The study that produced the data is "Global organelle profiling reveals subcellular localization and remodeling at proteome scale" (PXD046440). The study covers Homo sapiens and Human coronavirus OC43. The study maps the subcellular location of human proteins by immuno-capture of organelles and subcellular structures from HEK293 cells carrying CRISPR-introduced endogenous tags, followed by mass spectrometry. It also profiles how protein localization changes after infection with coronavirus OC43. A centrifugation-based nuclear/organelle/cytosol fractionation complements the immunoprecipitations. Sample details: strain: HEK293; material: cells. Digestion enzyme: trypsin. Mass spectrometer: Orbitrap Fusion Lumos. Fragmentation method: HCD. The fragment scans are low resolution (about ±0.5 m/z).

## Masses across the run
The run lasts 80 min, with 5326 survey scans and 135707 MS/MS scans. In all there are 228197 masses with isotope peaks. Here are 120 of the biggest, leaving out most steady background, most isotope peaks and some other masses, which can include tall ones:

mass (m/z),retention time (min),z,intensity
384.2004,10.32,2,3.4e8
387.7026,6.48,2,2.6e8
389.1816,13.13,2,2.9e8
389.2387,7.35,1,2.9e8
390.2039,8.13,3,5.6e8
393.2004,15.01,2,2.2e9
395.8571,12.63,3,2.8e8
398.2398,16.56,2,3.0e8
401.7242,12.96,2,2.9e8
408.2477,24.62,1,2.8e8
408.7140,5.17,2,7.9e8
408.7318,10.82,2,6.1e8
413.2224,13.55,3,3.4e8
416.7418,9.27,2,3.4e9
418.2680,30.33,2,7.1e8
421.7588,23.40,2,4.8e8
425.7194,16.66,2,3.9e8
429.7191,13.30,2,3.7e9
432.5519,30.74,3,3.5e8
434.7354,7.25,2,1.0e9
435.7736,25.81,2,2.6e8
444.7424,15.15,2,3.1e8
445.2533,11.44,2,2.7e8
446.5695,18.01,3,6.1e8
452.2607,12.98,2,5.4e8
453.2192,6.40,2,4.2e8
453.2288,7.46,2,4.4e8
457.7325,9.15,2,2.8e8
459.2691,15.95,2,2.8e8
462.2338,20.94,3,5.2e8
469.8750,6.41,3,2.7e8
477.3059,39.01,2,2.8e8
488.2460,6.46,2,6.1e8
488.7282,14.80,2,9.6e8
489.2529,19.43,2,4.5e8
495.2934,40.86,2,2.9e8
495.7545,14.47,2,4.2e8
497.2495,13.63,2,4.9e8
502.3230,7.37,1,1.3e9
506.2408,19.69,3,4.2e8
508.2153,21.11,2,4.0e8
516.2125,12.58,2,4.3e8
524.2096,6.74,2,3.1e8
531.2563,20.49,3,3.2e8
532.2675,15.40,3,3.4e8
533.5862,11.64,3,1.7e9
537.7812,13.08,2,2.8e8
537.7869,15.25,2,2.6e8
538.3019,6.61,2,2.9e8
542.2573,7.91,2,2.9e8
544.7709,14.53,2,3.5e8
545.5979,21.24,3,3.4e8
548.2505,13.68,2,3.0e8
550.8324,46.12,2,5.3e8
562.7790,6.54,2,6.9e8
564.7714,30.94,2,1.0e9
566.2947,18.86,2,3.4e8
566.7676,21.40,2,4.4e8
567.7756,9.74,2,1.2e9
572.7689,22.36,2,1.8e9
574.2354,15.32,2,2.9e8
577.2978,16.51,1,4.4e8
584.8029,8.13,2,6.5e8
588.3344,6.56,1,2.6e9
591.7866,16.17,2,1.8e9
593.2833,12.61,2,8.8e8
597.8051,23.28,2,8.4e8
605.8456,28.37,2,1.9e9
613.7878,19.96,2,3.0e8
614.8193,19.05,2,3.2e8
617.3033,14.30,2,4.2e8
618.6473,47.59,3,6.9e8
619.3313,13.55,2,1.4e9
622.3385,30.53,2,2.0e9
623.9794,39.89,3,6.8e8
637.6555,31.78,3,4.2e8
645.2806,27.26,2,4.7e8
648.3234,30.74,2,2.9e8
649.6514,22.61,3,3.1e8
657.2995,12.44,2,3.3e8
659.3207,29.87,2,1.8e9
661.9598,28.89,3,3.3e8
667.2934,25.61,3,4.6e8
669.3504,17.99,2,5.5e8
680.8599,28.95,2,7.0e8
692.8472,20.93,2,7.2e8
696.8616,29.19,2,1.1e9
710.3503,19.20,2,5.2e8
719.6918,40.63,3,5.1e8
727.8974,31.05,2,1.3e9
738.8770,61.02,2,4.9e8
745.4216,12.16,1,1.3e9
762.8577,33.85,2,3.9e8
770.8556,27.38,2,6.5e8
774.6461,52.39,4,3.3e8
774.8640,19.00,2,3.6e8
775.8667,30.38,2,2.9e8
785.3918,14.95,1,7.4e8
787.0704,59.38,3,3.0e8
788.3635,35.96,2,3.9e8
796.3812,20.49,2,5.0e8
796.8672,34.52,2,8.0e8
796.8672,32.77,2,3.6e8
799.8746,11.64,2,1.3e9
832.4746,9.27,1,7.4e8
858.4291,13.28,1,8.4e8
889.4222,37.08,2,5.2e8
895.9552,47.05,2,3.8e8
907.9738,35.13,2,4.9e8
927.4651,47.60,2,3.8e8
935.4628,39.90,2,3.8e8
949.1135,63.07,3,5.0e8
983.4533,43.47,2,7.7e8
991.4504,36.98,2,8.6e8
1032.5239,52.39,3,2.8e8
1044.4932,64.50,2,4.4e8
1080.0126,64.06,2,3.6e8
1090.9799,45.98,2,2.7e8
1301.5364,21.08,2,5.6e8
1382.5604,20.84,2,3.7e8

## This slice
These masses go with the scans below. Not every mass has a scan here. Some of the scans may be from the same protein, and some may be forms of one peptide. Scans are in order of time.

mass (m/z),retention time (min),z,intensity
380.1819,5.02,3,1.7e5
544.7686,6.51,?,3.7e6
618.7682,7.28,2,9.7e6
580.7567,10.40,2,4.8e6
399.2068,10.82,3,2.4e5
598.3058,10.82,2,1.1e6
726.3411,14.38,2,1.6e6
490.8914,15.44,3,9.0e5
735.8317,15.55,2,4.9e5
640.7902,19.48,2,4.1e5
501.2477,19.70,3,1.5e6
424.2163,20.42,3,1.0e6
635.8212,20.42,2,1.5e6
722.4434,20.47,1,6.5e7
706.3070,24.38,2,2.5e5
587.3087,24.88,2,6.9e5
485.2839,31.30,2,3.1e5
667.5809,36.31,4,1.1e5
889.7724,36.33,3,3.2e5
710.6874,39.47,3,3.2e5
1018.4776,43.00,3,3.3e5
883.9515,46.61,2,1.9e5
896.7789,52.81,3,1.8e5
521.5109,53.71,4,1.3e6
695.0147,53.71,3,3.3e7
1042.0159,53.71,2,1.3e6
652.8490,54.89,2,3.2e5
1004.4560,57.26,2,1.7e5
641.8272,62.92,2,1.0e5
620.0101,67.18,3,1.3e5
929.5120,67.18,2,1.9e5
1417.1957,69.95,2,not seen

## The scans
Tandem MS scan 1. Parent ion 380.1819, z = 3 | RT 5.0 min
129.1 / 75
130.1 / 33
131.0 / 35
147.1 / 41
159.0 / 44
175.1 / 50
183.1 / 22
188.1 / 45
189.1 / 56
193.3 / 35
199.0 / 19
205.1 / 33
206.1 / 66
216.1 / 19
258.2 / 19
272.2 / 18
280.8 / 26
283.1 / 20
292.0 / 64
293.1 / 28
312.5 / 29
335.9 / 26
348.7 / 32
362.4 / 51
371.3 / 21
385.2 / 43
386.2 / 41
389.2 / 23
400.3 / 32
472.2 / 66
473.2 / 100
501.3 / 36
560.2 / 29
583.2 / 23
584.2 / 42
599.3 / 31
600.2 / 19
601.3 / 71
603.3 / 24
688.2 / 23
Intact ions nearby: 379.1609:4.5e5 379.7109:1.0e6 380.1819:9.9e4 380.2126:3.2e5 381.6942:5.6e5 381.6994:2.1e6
Labelled peaks: none
Likeliest peptide: no reliable match

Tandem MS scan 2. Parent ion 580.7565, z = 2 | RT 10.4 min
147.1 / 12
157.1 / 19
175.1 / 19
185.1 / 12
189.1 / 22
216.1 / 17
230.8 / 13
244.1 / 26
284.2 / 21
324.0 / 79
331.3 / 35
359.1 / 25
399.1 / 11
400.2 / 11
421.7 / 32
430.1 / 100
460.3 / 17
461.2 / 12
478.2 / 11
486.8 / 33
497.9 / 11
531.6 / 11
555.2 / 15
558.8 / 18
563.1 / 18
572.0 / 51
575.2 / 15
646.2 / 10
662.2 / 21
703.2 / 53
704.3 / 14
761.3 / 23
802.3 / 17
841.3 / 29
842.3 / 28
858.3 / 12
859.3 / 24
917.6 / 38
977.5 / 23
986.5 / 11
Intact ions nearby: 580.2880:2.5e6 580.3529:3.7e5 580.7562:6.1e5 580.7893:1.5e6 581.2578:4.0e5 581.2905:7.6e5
Labelled peaks: y1+ +K (147.1), y3+ +PS (331.3), y5+ +ED (575.2), y6+ +A (646.2), y6++ (324.0), y7+ +G (703.2), y8+ +V (802.3), y9+ +D (917.6), b2+ +NE (244.1), b3+ +D (359.1), a4+ (430.1), a2+ or y2-H2O+ (216.1), parent-H2O++ (572.0), y7+ isotope (704.3)
Likeliest peptide: NEDVGAEDPSK [99%]
Protein: Pituitary homeobox 2 (PITX2, Q99697)

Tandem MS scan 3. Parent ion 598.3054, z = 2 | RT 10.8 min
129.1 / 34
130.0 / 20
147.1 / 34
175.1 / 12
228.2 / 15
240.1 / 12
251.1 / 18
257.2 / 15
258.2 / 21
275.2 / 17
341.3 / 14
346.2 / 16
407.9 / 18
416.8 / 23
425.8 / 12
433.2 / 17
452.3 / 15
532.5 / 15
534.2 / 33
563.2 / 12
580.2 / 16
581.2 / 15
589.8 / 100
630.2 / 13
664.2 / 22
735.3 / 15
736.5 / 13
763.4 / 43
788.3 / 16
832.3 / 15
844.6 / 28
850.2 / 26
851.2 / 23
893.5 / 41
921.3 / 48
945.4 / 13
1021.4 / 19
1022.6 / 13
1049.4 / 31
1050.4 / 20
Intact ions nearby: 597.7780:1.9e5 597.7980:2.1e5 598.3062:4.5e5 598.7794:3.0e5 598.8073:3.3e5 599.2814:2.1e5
Labelled peaks: y1+ +K (147.1), y2+ +Q (275.2), y3+ +A (346.2), y4+ +S (433.2), b5+ (563.2), b6+ +T (664.2), b7+ +V (763.4), b9+ +SA (921.3), b10+ +Q (1049.4), y2-H2O+ (257.2), y10-H2O+ (1021.4), b8-H2O+ (832.3), a7+ (735.3), a1+ or y1-H2O+ (129.1), b10+ isotope (1050.4)
Likeliest peptide: RDGSFTVSAQK [99%]
Protein: Calcium uptake protein 2, mitochondrial (MICU2, Q8IYU8)

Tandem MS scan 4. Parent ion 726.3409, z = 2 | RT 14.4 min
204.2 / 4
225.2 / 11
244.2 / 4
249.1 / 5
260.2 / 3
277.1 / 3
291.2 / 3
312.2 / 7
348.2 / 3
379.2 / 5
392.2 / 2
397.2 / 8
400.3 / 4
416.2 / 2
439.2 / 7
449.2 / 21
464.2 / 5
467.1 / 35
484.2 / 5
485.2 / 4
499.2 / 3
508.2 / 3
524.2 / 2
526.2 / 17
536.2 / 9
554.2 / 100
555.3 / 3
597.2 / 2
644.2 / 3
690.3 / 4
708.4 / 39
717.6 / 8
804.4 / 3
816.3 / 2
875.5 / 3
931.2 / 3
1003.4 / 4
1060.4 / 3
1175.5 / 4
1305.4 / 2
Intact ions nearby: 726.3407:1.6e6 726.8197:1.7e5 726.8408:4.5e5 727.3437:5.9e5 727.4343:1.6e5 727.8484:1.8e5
Labelled peaks: y2+ +GK (204.2), y3+ +S (291.2), y4+ +G (348.2), y5+ +T (449.2), b5+ (644.2), b6+ +C[+57.0215] (804.4), b7+ +A (875.5), b8+ +Q (1003.4), b12+ (1305.4), b2-NH3+ (312.2)
Likeliest peptide: [+57.0215]-RDLMAC[+57.0215]AQTGSGK [55%]; else RDLM[+57.0215]AC[+57.0215]AQTGSGK [10%]; else other [35%]
These differ only in where the modification sits.
Protein: ATP-dependent RNA helicase DDX3X (DDX3X, O00571) (or a close relative), if the peptide is right

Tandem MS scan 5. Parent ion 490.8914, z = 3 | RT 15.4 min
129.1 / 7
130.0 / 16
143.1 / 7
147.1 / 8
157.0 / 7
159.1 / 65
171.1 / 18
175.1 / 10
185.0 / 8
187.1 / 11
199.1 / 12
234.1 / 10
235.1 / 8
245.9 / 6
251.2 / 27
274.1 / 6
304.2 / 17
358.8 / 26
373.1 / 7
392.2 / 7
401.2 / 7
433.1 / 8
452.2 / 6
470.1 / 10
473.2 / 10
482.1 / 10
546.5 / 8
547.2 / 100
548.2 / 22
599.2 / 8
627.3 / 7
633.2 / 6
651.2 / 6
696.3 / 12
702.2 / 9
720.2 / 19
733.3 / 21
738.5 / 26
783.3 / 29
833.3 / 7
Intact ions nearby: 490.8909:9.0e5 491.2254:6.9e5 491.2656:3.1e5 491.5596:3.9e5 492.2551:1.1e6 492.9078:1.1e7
Labelled peaks: y1+ +R (175.1), y2+ +E (304.2), y3+ +E (433.1), y4++ +G (245.9), y5+ +G (547.2), y5++ (274.1), y6+ +W (733.3), b2+ +LH (251.2), b6+ (651.2), b7+ +S (738.5), y4-NH3+ (473.2), Imm-W (159.1), y5+ isotope (548.2)
Likeliest peptide: LHPSESSWGGEER [99%]
Protein: Microtubule cross-linking factor 2 (MTCL2, O94964)

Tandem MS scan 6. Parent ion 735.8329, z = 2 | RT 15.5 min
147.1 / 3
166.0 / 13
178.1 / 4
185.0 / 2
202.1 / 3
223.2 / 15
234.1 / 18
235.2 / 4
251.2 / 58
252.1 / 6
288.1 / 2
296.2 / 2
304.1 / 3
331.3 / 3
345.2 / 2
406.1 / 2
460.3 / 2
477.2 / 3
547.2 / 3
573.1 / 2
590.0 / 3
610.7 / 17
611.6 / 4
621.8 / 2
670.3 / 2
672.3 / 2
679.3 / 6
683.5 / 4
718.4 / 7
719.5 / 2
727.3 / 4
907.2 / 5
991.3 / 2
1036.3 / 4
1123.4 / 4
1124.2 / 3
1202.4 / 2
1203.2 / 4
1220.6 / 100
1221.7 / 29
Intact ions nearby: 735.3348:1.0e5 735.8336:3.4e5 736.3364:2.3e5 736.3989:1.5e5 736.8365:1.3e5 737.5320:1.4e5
The same neutral mass as scan 5, at another charge and at about the same time. Shared peaks include that scan's b2+, y2+ and y5+.
Labelled peaks: y2+ +ER (304.1), y5+ +GGE (547.2), y8+ +SSW (907.2), y9+ +E (1036.3), y10+ +S (1123.4), y11+ +P (1220.6), y11++ (610.7), y12++ +H (679.3), b2+ +LH (251.2), y11-H2O+ (1202.4), b2-NH3+ (234.1), a2+ (223.2), y11+ isotope (1221.7)
Likeliest peptide: LHPSESSWGGEER [99%]
Protein: Microtubule cross-linking factor 2 (MTCL2, O94964)

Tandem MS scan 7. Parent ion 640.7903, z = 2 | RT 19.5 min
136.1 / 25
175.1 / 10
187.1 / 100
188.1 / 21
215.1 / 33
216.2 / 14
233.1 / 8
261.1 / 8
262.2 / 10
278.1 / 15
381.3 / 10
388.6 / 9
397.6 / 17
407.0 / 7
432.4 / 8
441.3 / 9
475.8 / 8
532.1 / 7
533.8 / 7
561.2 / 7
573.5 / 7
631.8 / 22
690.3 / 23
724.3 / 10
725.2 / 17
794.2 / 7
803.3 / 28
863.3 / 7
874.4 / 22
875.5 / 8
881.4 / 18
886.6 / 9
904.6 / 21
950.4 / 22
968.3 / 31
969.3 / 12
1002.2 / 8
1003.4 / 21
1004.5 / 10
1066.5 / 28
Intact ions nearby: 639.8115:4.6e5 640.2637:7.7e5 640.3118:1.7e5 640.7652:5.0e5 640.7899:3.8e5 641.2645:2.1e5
Labelled peaks: y1+ +R (175.1), y5+ (561.2), y6+ +E (690.3), y7+ +L (803.3), y8+ +A (874.4), y9+ +E (1003.4), b2+ +YN (278.1), b3+ +E (407.0), b2-NH3+ (261.1), parent-H2O++ (631.8), y8+ isotope (875.5), y9+ isotope (1004.5)
Likeliest peptide: YNEALEEDAAR [99%]
Protein: Melanoma-associated antigen E1 (MAGEE1, Q9HCI5)

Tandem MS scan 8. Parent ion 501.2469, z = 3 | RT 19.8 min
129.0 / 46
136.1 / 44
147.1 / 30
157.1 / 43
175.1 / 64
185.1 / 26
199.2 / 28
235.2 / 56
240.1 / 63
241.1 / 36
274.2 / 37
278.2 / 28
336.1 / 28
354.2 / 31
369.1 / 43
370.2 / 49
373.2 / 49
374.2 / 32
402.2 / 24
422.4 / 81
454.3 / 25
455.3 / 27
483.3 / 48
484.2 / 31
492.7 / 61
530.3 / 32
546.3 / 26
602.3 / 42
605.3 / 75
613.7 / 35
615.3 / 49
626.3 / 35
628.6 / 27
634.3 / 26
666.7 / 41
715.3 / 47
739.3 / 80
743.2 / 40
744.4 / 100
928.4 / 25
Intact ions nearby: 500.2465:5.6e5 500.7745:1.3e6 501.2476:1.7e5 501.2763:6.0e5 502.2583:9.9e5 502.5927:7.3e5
Labelled peaks: none
Likeliest peptide: unassigned

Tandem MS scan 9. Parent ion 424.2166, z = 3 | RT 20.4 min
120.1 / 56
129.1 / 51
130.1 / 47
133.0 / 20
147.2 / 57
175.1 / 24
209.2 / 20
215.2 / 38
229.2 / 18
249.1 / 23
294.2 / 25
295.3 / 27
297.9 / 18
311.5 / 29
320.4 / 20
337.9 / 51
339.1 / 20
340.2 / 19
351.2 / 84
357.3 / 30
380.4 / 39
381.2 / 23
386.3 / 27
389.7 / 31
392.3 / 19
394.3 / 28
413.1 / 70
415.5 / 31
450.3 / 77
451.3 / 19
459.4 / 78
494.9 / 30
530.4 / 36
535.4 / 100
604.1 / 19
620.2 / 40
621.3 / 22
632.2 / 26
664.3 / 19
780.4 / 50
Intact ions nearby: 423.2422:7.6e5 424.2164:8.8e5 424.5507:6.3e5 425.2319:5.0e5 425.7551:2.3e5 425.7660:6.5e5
Labelled peaks: y1+ +K (147.2), y2+ +F (294.2), y3+ +G (351.2), y4+ +V (450.3), y7+ +C[+57.0215]GL (780.4), y8++ +H (459.4), y9++ +A (494.9), y10++ +A (530.4), y11+++ +P (386.3), y1-H2O+ (129.1), Imm-F (120.1), y4+ isotope (451.3)
Likeliest peptide: NPAAHC[+57.0215]GLVGFK [99%]
Protein: Glutamyl-tRNA(Gln) amidotransferase subunit A, mitochondrial (QRSL1, Q9H0R6)

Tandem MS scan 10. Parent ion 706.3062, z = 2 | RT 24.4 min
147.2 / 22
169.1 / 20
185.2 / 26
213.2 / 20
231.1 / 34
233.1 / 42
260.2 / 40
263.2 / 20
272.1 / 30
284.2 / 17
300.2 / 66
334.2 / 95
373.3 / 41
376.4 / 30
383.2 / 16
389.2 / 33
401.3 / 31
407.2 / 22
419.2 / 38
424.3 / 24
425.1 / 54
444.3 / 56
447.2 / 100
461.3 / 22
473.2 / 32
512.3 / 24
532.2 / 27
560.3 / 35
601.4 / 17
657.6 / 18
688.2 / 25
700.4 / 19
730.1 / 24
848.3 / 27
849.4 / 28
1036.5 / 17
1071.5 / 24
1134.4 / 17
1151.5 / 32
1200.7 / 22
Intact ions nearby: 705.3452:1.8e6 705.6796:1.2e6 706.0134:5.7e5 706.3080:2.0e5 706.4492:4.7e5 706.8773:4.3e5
Labelled peaks: y1+ +K (147.2), y3+ +IE (389.2), y9+ (1036.5), y10+ +D (1151.5), b3+ +M[+15.9949]LD (376.4), y10-NH3+ (1134.4), a2+ (233.1)
Likeliest peptide: M[+15.9949]LDTDGNEMIEK [90%]
Protein: Calcium uptake protein 2, mitochondrial (MICU2, Q8IYU8)

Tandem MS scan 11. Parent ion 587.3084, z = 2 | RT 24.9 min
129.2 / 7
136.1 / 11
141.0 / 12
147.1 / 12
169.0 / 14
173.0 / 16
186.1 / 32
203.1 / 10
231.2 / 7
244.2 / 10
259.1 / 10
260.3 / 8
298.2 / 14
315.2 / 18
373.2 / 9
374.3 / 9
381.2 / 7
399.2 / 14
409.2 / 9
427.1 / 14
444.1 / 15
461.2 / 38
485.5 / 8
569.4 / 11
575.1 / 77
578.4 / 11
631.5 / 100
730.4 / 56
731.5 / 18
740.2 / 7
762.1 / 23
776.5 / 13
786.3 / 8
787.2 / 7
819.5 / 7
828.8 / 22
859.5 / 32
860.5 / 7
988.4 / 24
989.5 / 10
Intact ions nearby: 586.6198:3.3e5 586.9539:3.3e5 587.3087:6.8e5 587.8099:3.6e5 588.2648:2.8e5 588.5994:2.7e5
Labelled peaks: y1+ +K (147.1), y4+ +SNL (461.2), y6+ +GI (631.5), y7+ +V (730.4), y8+ +E (859.5), y9+ +E (988.4), b2+ +AN (186.1), b3+ +E (315.2), b4+ +E (444.1), y1-H2O+ (129.2), b2-NH3+ (169.0), b3-NH3+ (298.2), b4-NH3+ (427.1), parent-H2O++ (578.4), y7+ isotope (731.5), y8+ isotope (860.5), y9+ isotope (989.5)
Likeliest peptide: ANEEVGISNLK [99%]
Protein: Centrosome and spindle pole-associated protein 1 (CSPP1, Q1MSJ5)

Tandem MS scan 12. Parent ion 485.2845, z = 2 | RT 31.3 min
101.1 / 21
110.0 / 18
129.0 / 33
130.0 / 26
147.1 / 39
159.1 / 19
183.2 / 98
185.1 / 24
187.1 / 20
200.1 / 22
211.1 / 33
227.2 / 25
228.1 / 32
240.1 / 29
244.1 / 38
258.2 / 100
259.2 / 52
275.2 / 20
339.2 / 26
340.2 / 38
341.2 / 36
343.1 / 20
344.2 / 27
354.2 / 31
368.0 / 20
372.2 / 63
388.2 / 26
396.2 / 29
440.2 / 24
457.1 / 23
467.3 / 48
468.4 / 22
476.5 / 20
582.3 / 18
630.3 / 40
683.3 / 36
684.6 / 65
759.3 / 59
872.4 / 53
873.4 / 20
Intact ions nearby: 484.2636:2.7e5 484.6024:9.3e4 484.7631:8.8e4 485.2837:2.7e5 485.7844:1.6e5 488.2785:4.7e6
Labelled peaks: y1+ +K (147.1), y2+ +Q (275.2), y3+ +L (388.2), y5+ +LE (630.3), y6+ +E (759.3), y7+ +L (872.4), b2+ +PL (211.1), b3+ +E (340.2), b5+ +LE (582.3), y1-H2O+ (129.0), a2+ (183.2), parent-H2O++ (476.5), y7+ isotope (873.4)
Likeliest peptide: PLELELQK [99%]
Protein: Glucoside xylosyltransferase 1 (GXYLT1, Q4G148)

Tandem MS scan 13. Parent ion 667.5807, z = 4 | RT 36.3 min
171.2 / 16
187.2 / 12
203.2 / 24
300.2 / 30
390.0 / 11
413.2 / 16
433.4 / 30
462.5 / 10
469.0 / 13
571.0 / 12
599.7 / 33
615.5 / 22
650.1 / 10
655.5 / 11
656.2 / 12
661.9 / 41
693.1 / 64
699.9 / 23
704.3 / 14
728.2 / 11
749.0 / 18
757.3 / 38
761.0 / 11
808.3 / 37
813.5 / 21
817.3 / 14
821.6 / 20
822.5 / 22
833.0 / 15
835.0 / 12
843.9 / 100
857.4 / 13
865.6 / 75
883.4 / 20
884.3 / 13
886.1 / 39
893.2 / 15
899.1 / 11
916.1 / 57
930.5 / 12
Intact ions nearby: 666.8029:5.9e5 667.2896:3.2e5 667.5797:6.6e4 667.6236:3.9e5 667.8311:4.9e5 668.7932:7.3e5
Labelled peaks: y12++ (693.1), y12+++ (462.5), y13++ +E (757.3), y14++ +T (808.3), y15++ +A (843.9), y16++ +V (893.2), b9+ (883.4), b9+ isotope (884.3)
Likeliest peptide: HIGDDGSNSVATEPWLRPGTSETLK [90%]
Protein: Centrosome and spindle pole-associated protein 1 (CSPP1, Q1MSJ5)

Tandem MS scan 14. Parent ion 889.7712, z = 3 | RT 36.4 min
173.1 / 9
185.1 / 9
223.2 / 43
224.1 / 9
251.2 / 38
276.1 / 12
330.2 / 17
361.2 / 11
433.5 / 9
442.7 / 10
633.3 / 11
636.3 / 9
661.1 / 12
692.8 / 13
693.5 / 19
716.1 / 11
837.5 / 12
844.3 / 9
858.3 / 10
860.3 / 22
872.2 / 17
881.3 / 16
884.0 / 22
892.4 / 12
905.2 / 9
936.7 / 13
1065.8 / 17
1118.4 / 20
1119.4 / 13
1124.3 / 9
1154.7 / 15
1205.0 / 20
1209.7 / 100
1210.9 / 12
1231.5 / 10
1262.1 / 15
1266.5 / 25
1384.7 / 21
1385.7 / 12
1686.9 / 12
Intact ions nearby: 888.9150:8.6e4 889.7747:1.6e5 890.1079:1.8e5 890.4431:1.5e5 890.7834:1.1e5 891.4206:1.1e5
Labelled peaks: y3+ +TLK (361.2), y12+ (1384.7), y12++ (692.8), y17++ (936.7), y20++ +GSN (1065.8), y24+++ (844.3), b2+ +HI (251.2), b23++ (1205.0), b13-NH3+ (1266.5), b13-H2O++ (633.3), a2+ (223.2), y12+ isotope (1385.7)
Likeliest peptide: HIGDDGSNSVATEPWLRPGTSETLK [90%]
Protein: Centrosome and spindle pole-associated protein 1 (CSPP1, Q1MSJ5)

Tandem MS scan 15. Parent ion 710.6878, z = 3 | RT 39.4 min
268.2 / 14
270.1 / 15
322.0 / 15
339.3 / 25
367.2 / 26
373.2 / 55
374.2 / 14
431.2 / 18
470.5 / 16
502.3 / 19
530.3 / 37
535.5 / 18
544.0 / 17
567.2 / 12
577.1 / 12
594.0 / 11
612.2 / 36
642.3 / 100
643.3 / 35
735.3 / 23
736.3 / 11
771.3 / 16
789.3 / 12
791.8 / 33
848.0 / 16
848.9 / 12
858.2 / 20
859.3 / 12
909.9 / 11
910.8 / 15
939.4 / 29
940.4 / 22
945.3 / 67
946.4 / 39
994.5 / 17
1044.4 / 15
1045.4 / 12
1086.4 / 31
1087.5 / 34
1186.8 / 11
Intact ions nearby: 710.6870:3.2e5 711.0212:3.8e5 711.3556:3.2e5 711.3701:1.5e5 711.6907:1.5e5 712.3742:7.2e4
Labelled peaks: y3+ +PEK (373.2), y6+ +PGD (642.3), y7+ +E (771.3), y8+ +S (858.2), y9+ +S (945.3), y10+ +V (1044.4), b3+ +KLP (339.3), b5+ +NN (567.2), b7+ +PA (735.3), b9+ +FG (939.4), b9++ (470.5), b10+ +F (1086.4), b10++ (544.0), b3-NH3+ or y6++ (322.0), y3+ isotope (374.2), y6+ isotope (643.3), b7+ isotope (736.3), y8+ isotope (859.3), b9+ isotope (940.4), y9+ isotope (946.4), y10+ isotope (1045.4)
Likeliest peptide: KLPNNPAFGFVSSEPGDPEK [99%]
Protein: Microtubule cross-linking factor 2 (MTCL2, O94964)

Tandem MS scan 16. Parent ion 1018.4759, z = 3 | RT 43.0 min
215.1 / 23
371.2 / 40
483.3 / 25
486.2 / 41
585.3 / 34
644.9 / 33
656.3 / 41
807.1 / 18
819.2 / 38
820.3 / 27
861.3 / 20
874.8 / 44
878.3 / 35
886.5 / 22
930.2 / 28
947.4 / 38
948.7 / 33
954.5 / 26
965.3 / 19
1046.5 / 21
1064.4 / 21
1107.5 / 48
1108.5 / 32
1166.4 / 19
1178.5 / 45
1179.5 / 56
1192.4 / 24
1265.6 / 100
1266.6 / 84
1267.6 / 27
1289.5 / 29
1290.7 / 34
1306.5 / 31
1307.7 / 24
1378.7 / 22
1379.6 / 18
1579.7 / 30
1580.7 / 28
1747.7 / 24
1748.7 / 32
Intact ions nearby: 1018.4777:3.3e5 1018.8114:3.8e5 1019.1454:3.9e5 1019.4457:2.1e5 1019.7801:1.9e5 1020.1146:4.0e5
Labelled peaks: y2+ +PV (215.1), y3+ +R (371.2), y4+ +D (486.2), y5+ +V (585.3), y6+ +A (656.3), y7+ +Y (819.2), y8+ +Q (947.4), y9+ +C[+57.0215] (1107.5), y10+ +A (1178.5), y11+ +S (1265.6), y12+ +L (1378.7), y14+ +SN (1579.7), y16+ +PA (1747.7), y16++ (874.8), b8+ (878.3), b9+ +S (965.3), b9++ (483.3), b10+ +V (1064.4), b11+ +Q (1192.4), b12+ +N (1306.5), b8-NH3+ (861.3), b10-H2O+ (1046.5), b12-NH3+ (1289.5), y9+ isotope (1108.5), y11+ isotope (1266.6), y12+ isotope (1379.6), y14+ isotope (1580.7)
Likeliest peptide: QHSSFGYASVQNPASNLSAC[+57.0215]QYAVDRPV [99%]
Protein: Pituitary homeobox 2 (PITX2, Q99697)

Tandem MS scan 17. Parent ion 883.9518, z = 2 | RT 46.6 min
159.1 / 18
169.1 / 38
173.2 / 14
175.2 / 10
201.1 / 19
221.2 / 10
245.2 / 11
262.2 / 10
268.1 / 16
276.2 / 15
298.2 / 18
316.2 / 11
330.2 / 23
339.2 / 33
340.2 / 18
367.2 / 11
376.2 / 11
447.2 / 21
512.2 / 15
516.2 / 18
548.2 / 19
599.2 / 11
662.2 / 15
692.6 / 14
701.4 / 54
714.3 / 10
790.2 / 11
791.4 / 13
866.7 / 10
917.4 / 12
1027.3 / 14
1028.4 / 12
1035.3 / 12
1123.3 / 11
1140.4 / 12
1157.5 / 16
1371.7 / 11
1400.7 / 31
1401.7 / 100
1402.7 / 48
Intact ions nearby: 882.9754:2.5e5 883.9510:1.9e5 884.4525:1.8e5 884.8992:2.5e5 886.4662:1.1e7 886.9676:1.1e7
Labelled peaks: y5+ (512.2), y6+ +S (599.2), y10+ (1027.3), y13+ +PFE (1400.7), b3+ +LGP (268.1), b4+ +V (367.2), a4+ (339.2)
Likeliest peptide: LGPVPFEGLEESPNGPK [90%]
Protein: Melanoma-associated antigen E1 (MAGEE1, Q9HCI5)

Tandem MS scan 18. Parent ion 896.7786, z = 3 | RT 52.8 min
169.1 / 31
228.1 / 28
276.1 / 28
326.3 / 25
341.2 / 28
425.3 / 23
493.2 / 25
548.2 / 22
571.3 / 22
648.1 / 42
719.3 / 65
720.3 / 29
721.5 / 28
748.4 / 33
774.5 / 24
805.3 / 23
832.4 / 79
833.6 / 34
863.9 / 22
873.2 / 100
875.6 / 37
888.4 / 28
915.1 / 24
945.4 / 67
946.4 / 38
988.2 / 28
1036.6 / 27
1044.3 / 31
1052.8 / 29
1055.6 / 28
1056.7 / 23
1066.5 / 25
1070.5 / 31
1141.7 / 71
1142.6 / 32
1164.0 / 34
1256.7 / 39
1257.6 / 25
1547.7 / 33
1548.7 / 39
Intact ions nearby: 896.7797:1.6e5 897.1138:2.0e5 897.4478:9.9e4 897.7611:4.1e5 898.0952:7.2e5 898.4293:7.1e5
Labelled peaks: y2+ +EK (276.1), y6+ (648.1), y7+ +A (719.3), y8+ +I (832.4), y9+ +I (945.4), y11+ +PV (1141.7), y11++ (571.3), y12+ +D (1256.7), y19++ (1052.8), y23+++ (873.2), b2+ +AR (228.1), b3+ +I (341.2), b6+ +PFY (748.4), b7+ +G (805.3), b13+ (1547.7), b13++ (774.5), b9+ or b19-H2O++ (1055.6), y7+ isotope (720.3), y8+ isotope (833.6), y9+ isotope (946.4), y11+ isotope (1142.6), b13+ isotope (1548.7)
Likeliest peptide: ARIPFYGSYTEM[+15.9949]DPVIIASEGVEK [99%]
Protein: Signal recognition particle subunit SRP54 (SRP54, P61011)

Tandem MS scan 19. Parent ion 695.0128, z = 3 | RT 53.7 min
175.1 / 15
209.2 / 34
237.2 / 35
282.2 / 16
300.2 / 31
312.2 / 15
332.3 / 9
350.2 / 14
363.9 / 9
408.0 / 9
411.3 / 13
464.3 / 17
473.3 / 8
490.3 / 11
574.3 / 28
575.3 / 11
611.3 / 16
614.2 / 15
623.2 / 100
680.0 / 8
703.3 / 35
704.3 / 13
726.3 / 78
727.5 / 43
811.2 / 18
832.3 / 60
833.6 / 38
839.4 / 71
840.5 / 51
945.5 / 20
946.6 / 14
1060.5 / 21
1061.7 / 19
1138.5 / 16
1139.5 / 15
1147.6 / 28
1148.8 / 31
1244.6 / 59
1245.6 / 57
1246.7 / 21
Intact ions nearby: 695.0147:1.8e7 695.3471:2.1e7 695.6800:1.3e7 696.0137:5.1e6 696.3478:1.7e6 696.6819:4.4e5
Labelled peaks: y1+ +R (175.1), y2+ +H (312.2), y3+ +V (411.3), y4+ +Y (574.3), y5+ +E (703.3), y6+ +E (832.3), y7+ +I (945.5), y7++ (473.3), y8+ +D (1060.5), y9+ +S (1147.6), y10+ +P (1244.6), y10++ (623.2), b2+ +HV (237.2), b3+ +I (350.2), b4+ +N (464.3), b5+ +F (611.3), b6+ +D (726.3), b6++ (363.9), b7+ +L (839.4), b10+ +PSD (1138.5), a2+ (209.2), y4+ isotope (575.3), y5+ isotope (704.3), y7+ isotope (946.6), b10+ isotope (1139.5), y10+ isotope (1245.6)
Likeliest peptide: HVINFDLPSDIEEYVHR [99%]
Protein: ATP-dependent RNA helicase DDX3X (DDX3X, O00571) (or a close relative)

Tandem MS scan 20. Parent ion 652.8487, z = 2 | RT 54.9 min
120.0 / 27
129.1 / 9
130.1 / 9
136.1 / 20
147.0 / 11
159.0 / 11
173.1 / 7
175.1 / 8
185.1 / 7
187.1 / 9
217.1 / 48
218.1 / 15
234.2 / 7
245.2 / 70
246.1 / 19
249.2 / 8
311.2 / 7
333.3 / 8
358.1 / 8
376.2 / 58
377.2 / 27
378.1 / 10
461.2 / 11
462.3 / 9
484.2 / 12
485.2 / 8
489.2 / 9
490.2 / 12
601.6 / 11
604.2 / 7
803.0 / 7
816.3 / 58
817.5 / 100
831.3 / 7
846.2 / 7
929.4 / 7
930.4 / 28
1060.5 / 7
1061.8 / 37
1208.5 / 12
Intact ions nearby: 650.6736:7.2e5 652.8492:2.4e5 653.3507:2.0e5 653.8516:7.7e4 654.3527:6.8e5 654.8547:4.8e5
Labelled peaks: y1+ +K (147.0), y2+ +S (234.2), y3+ +V (333.3), y8+ (816.3), y9+ +L (929.4), y10+ +M (1060.5), y11++ +F (604.2), b2+ +PF (245.2), b3+ +M (376.2), b4+ +L (489.2), y1-H2O+ (129.1), y1-NH3+ (130.1), b3-H2O+ (358.1), a2+ (217.1), a4+ (461.2), Imm-F (120.0)
Likeliest peptide: PFMLPSLADVSK [99%]
Protein: Glutamyl-tRNA(Gln) amidotransferase subunit A, mitochondrial (QRSL1, Q9H0R6)

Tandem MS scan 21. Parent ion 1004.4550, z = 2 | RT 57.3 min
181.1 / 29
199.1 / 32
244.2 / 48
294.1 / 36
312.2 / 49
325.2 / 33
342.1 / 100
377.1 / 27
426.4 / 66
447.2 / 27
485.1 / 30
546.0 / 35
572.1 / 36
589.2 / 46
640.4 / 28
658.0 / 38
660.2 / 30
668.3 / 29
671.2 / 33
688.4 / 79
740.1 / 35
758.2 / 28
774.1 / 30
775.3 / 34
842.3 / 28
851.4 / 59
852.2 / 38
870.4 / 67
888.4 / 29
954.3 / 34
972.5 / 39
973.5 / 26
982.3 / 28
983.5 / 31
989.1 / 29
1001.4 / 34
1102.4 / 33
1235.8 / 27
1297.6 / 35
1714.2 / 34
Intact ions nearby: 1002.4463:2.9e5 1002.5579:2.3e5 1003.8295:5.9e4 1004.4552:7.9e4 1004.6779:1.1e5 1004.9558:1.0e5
Labelled peaks: y2+ +C[+57.0215]Y (342.1), b2+ +PT (199.1), b3+ +L (312.2), b5+ +YN (589.2), b6+ +V (688.4), b7+ +S (775.3), b8+ +L (888.4), b9+ +I (1001.4), y8-H2O+ (842.3), b2-H2O+ (181.1), b3-H2O+ (294.1), b7-NH3+ (758.2), b8-H2O+ (870.4), a4+ (447.2), a6+ (660.2)
Likeliest peptide: PTLYNVSLIM[+15.9949]SDTGGTC[+57.0215]Y [99%]

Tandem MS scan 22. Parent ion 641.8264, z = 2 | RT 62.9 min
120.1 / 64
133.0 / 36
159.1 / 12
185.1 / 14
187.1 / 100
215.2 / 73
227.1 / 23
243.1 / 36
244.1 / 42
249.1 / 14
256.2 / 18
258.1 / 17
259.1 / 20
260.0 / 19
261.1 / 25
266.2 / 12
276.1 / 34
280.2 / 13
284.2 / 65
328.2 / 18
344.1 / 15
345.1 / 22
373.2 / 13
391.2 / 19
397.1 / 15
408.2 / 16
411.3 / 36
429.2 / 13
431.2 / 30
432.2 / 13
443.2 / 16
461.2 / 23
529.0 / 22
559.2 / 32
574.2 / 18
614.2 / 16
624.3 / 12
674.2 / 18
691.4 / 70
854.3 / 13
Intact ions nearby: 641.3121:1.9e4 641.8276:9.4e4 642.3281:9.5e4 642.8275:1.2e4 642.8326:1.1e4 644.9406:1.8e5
Labelled peaks: y1+ +N (133.0), y2+ +Q (261.1), y3+ +F (408.2), y5+ +PW (691.4), y6+ +Y (854.3), b2+ +TI (215.2), b3+ +I (328.2), b4+ +T (429.2), y2-H2O+ (243.1), y2-NH3+ (244.1), y3-NH3+ (391.2), b4-H2O+ (411.3), a2+ (187.1), Imm-F (120.1), Imm-W (159.1)
Likeliest peptide: TIITYPWFQN [99%]
Protein: Guanine nucleotide-binding protein subunit alpha-11 (GNA11, P29992) (or a close relative)

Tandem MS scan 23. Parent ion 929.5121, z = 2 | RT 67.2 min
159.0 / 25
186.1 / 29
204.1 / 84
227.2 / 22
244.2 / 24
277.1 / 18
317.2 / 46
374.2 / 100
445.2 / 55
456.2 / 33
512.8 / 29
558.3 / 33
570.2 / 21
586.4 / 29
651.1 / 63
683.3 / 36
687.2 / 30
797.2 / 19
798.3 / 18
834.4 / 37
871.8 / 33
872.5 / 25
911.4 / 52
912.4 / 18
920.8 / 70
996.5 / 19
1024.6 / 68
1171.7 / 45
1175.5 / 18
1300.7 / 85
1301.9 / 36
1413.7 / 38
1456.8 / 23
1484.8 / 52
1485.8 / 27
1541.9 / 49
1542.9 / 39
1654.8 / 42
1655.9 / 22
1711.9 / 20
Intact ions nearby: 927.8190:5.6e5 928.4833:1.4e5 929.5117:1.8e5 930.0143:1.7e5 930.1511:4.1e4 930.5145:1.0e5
Labelled peaks: y2+ +GK (204.1), y3+ +L (317.2), y4+ +G (374.2), y5+ +A (445.2), y6+ +L (558.3), y7+ +E (687.2), y8+ +F (834.4), y11+ +NNI (1175.5), b5+ (570.2), b6+ +I (683.3), b7+ +N (797.2), b8+ +N (911.4), b8++ (456.2), b9+ +I (1024.6), b9++ (512.8), b10+ +F (1171.7), b10++ (586.4), b11+ +E (1300.7), b11++ (651.1), b12+ +L (1413.7), b13+ +A (1484.8), b14+ +G (1541.9), b15+ +L (1654.8), b16+ +G (1711.9), y2-H2O+ (186.1), a2+ (244.2), a9+ (996.5), a13+ (1456.8), parent-H2O++ (920.8), b8+ isotope (912.4), b13+ isotope (1485.8), b14+ isotope (1542.9), b15+ isotope (1655.9)
Likeliest peptide: DRANLINNIFELAGLGK [99%]
Protein: Leucyl-cystinyl aminopeptidase (LNPEP, Q9UIQ6)

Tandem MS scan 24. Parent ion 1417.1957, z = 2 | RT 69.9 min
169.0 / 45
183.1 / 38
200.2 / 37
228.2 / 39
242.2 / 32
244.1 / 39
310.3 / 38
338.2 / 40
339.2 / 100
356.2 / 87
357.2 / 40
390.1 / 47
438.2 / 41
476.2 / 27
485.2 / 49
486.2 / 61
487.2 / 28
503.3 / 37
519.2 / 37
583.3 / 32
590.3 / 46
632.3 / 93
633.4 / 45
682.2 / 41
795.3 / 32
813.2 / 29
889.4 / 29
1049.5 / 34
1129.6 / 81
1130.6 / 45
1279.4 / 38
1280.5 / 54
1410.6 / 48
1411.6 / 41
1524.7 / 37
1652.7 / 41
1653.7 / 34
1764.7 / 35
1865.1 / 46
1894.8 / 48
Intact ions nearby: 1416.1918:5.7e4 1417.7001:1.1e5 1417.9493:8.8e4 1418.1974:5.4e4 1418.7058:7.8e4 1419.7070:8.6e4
Labelled peaks: y3+ +NEK (390.1), y4+ +E (519.2), y5+ +L (632.3), y8+ +SAV (889.4), y9+ +C[+57.0215] (1049.5), y11+ +DD (1279.4), y12+ +M (1410.6), y14+ +EL (1652.7), b2+ +QV (228.2), b3+ +Q (356.2), b4+ +F (503.3), b3-H2O+ (338.2), b3-NH3+ (339.2), b4-H2O+ (485.2), b4-NH3+ (486.2), b5-NH3+ (583.3), a2+ (200.2), y5+ isotope (633.4), y12+ isotope (1411.6), y14+ isotope (1653.7)
Likeliest peptide: QVQFPVIQLQELMDDC[+57.0215]SAVLENEK [90%]
Protein: Glutamyl-tRNA(Gln) amidotransferase subunit A, mitochondrial (QRSL1, Q9H0R6)

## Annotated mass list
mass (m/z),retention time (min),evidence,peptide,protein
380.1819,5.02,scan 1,no label,-
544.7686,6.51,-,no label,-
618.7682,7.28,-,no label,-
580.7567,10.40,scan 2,NEDVGAEDPSK,PITX2
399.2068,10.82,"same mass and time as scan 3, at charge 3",RDGSFTVSAQK,MICU2
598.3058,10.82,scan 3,RDGSFTVSAQK,MICU2
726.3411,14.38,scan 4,[+57.0215]-RDLMAC[+57.0215]AQTGSGK (uncertain),"DDX3X (or a close relative), if the peptide is right"
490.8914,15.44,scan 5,LHPSESSWGGEER,MTCL2
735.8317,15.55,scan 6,LHPSESSWGGEER,MTCL2
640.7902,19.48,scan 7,YNEALEEDAAR,MAGEE1
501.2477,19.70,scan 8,no label,-
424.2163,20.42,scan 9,NPAAHC[+57.0215]GLVGFK,QRSL1
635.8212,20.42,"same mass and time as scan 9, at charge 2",NPAAHC[+57.0215]GLVGFK,QRSL1
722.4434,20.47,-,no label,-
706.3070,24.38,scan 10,M[+15.9949]LDTDGNEMIEK,MICU2
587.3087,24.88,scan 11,ANEEVGISNLK,CSPP1
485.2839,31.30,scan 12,PLELELQK,GXYLT1
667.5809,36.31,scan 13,HIGDDGSNSVATEPWLRPGTSETLK,CSPP1
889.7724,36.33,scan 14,HIGDDGSNSVATEPWLRPGTSETLK,CSPP1
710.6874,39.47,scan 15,KLPNNPAFGFVSSEPGDPEK,MTCL2
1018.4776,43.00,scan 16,QHSSFGYASVQNPASNLSAC[+57.0215]QYAVDRPV,PITX2
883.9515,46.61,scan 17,LGPVPFEGLEESPNGPK,MAGEE1
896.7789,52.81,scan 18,ARIPFYGSYTEM[+15.9949]DPVIIASEGVEK,SRP54
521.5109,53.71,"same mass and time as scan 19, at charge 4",HVINFDLPSDIEEYVHR,DDX3X (or a close relative)
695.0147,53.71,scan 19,HVINFDLPSDIEEYVHR,DDX3X (or a close relative)
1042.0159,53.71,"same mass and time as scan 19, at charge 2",HVINFDLPSDIEEYVHR,DDX3X (or a close relative)
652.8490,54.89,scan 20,PFMLPSLADVSK,QRSL1
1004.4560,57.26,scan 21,PTLYNVSLIM[+15.9949]SDTGGTC[+57.0215]Y,-
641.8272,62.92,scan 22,TIITYPWFQN,GNA11 (or a close relative)
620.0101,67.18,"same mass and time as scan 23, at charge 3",DRANLINNIFELAGLGK,LNPEP
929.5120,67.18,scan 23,DRANLINNIFELAGLGK,LNPEP
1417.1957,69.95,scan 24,QVQFPVIQLQELMDDC[+57.0215]SAVLENEK,QRSL1

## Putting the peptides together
- Scans 2 and 16: 2 peptides of Pituitary homeobox 2 (PITX2, Q99697). These scans cover residues 71-81 and 290-317 of its 317 residues.
- Scans 3 and 10: 2 peptides of Calcium uptake protein 2, mitochondrial (MICU2, Q8IYU8). These scans cover residues 61-71 and 183-194 of its 434 residues.
- Scans 5, 6 and 15: 2 peptides of Microtubule cross-linking factor 2 (MTCL2, O94964). These scans cover residues 1190-1209 and 1643-1655 of its 1661 residues.
- Scans 7 and 17: 2 peptides of Melanoma-associated antigen E1 (MAGEE1, Q9HCI5). These scans cover residues 564-580 and 687-697 of its 957 residues.
- Scans 9, 20 and 24: 3 peptides of Glutamyl-tRNA(Gln) amidotransferase subunit A, mitochondrial (QRSL1, Q9H0R6). These scans cover residues 198-209, 265-276 and 497-520 of its 528 residues.
- Scans 11, 13 and 14: 2 peptides of Centrosome and spindle pole-associated protein 1 (CSPP1, Q1MSJ5). These scans cover residues 279-289 and 1201-1225 of its 1256 residues.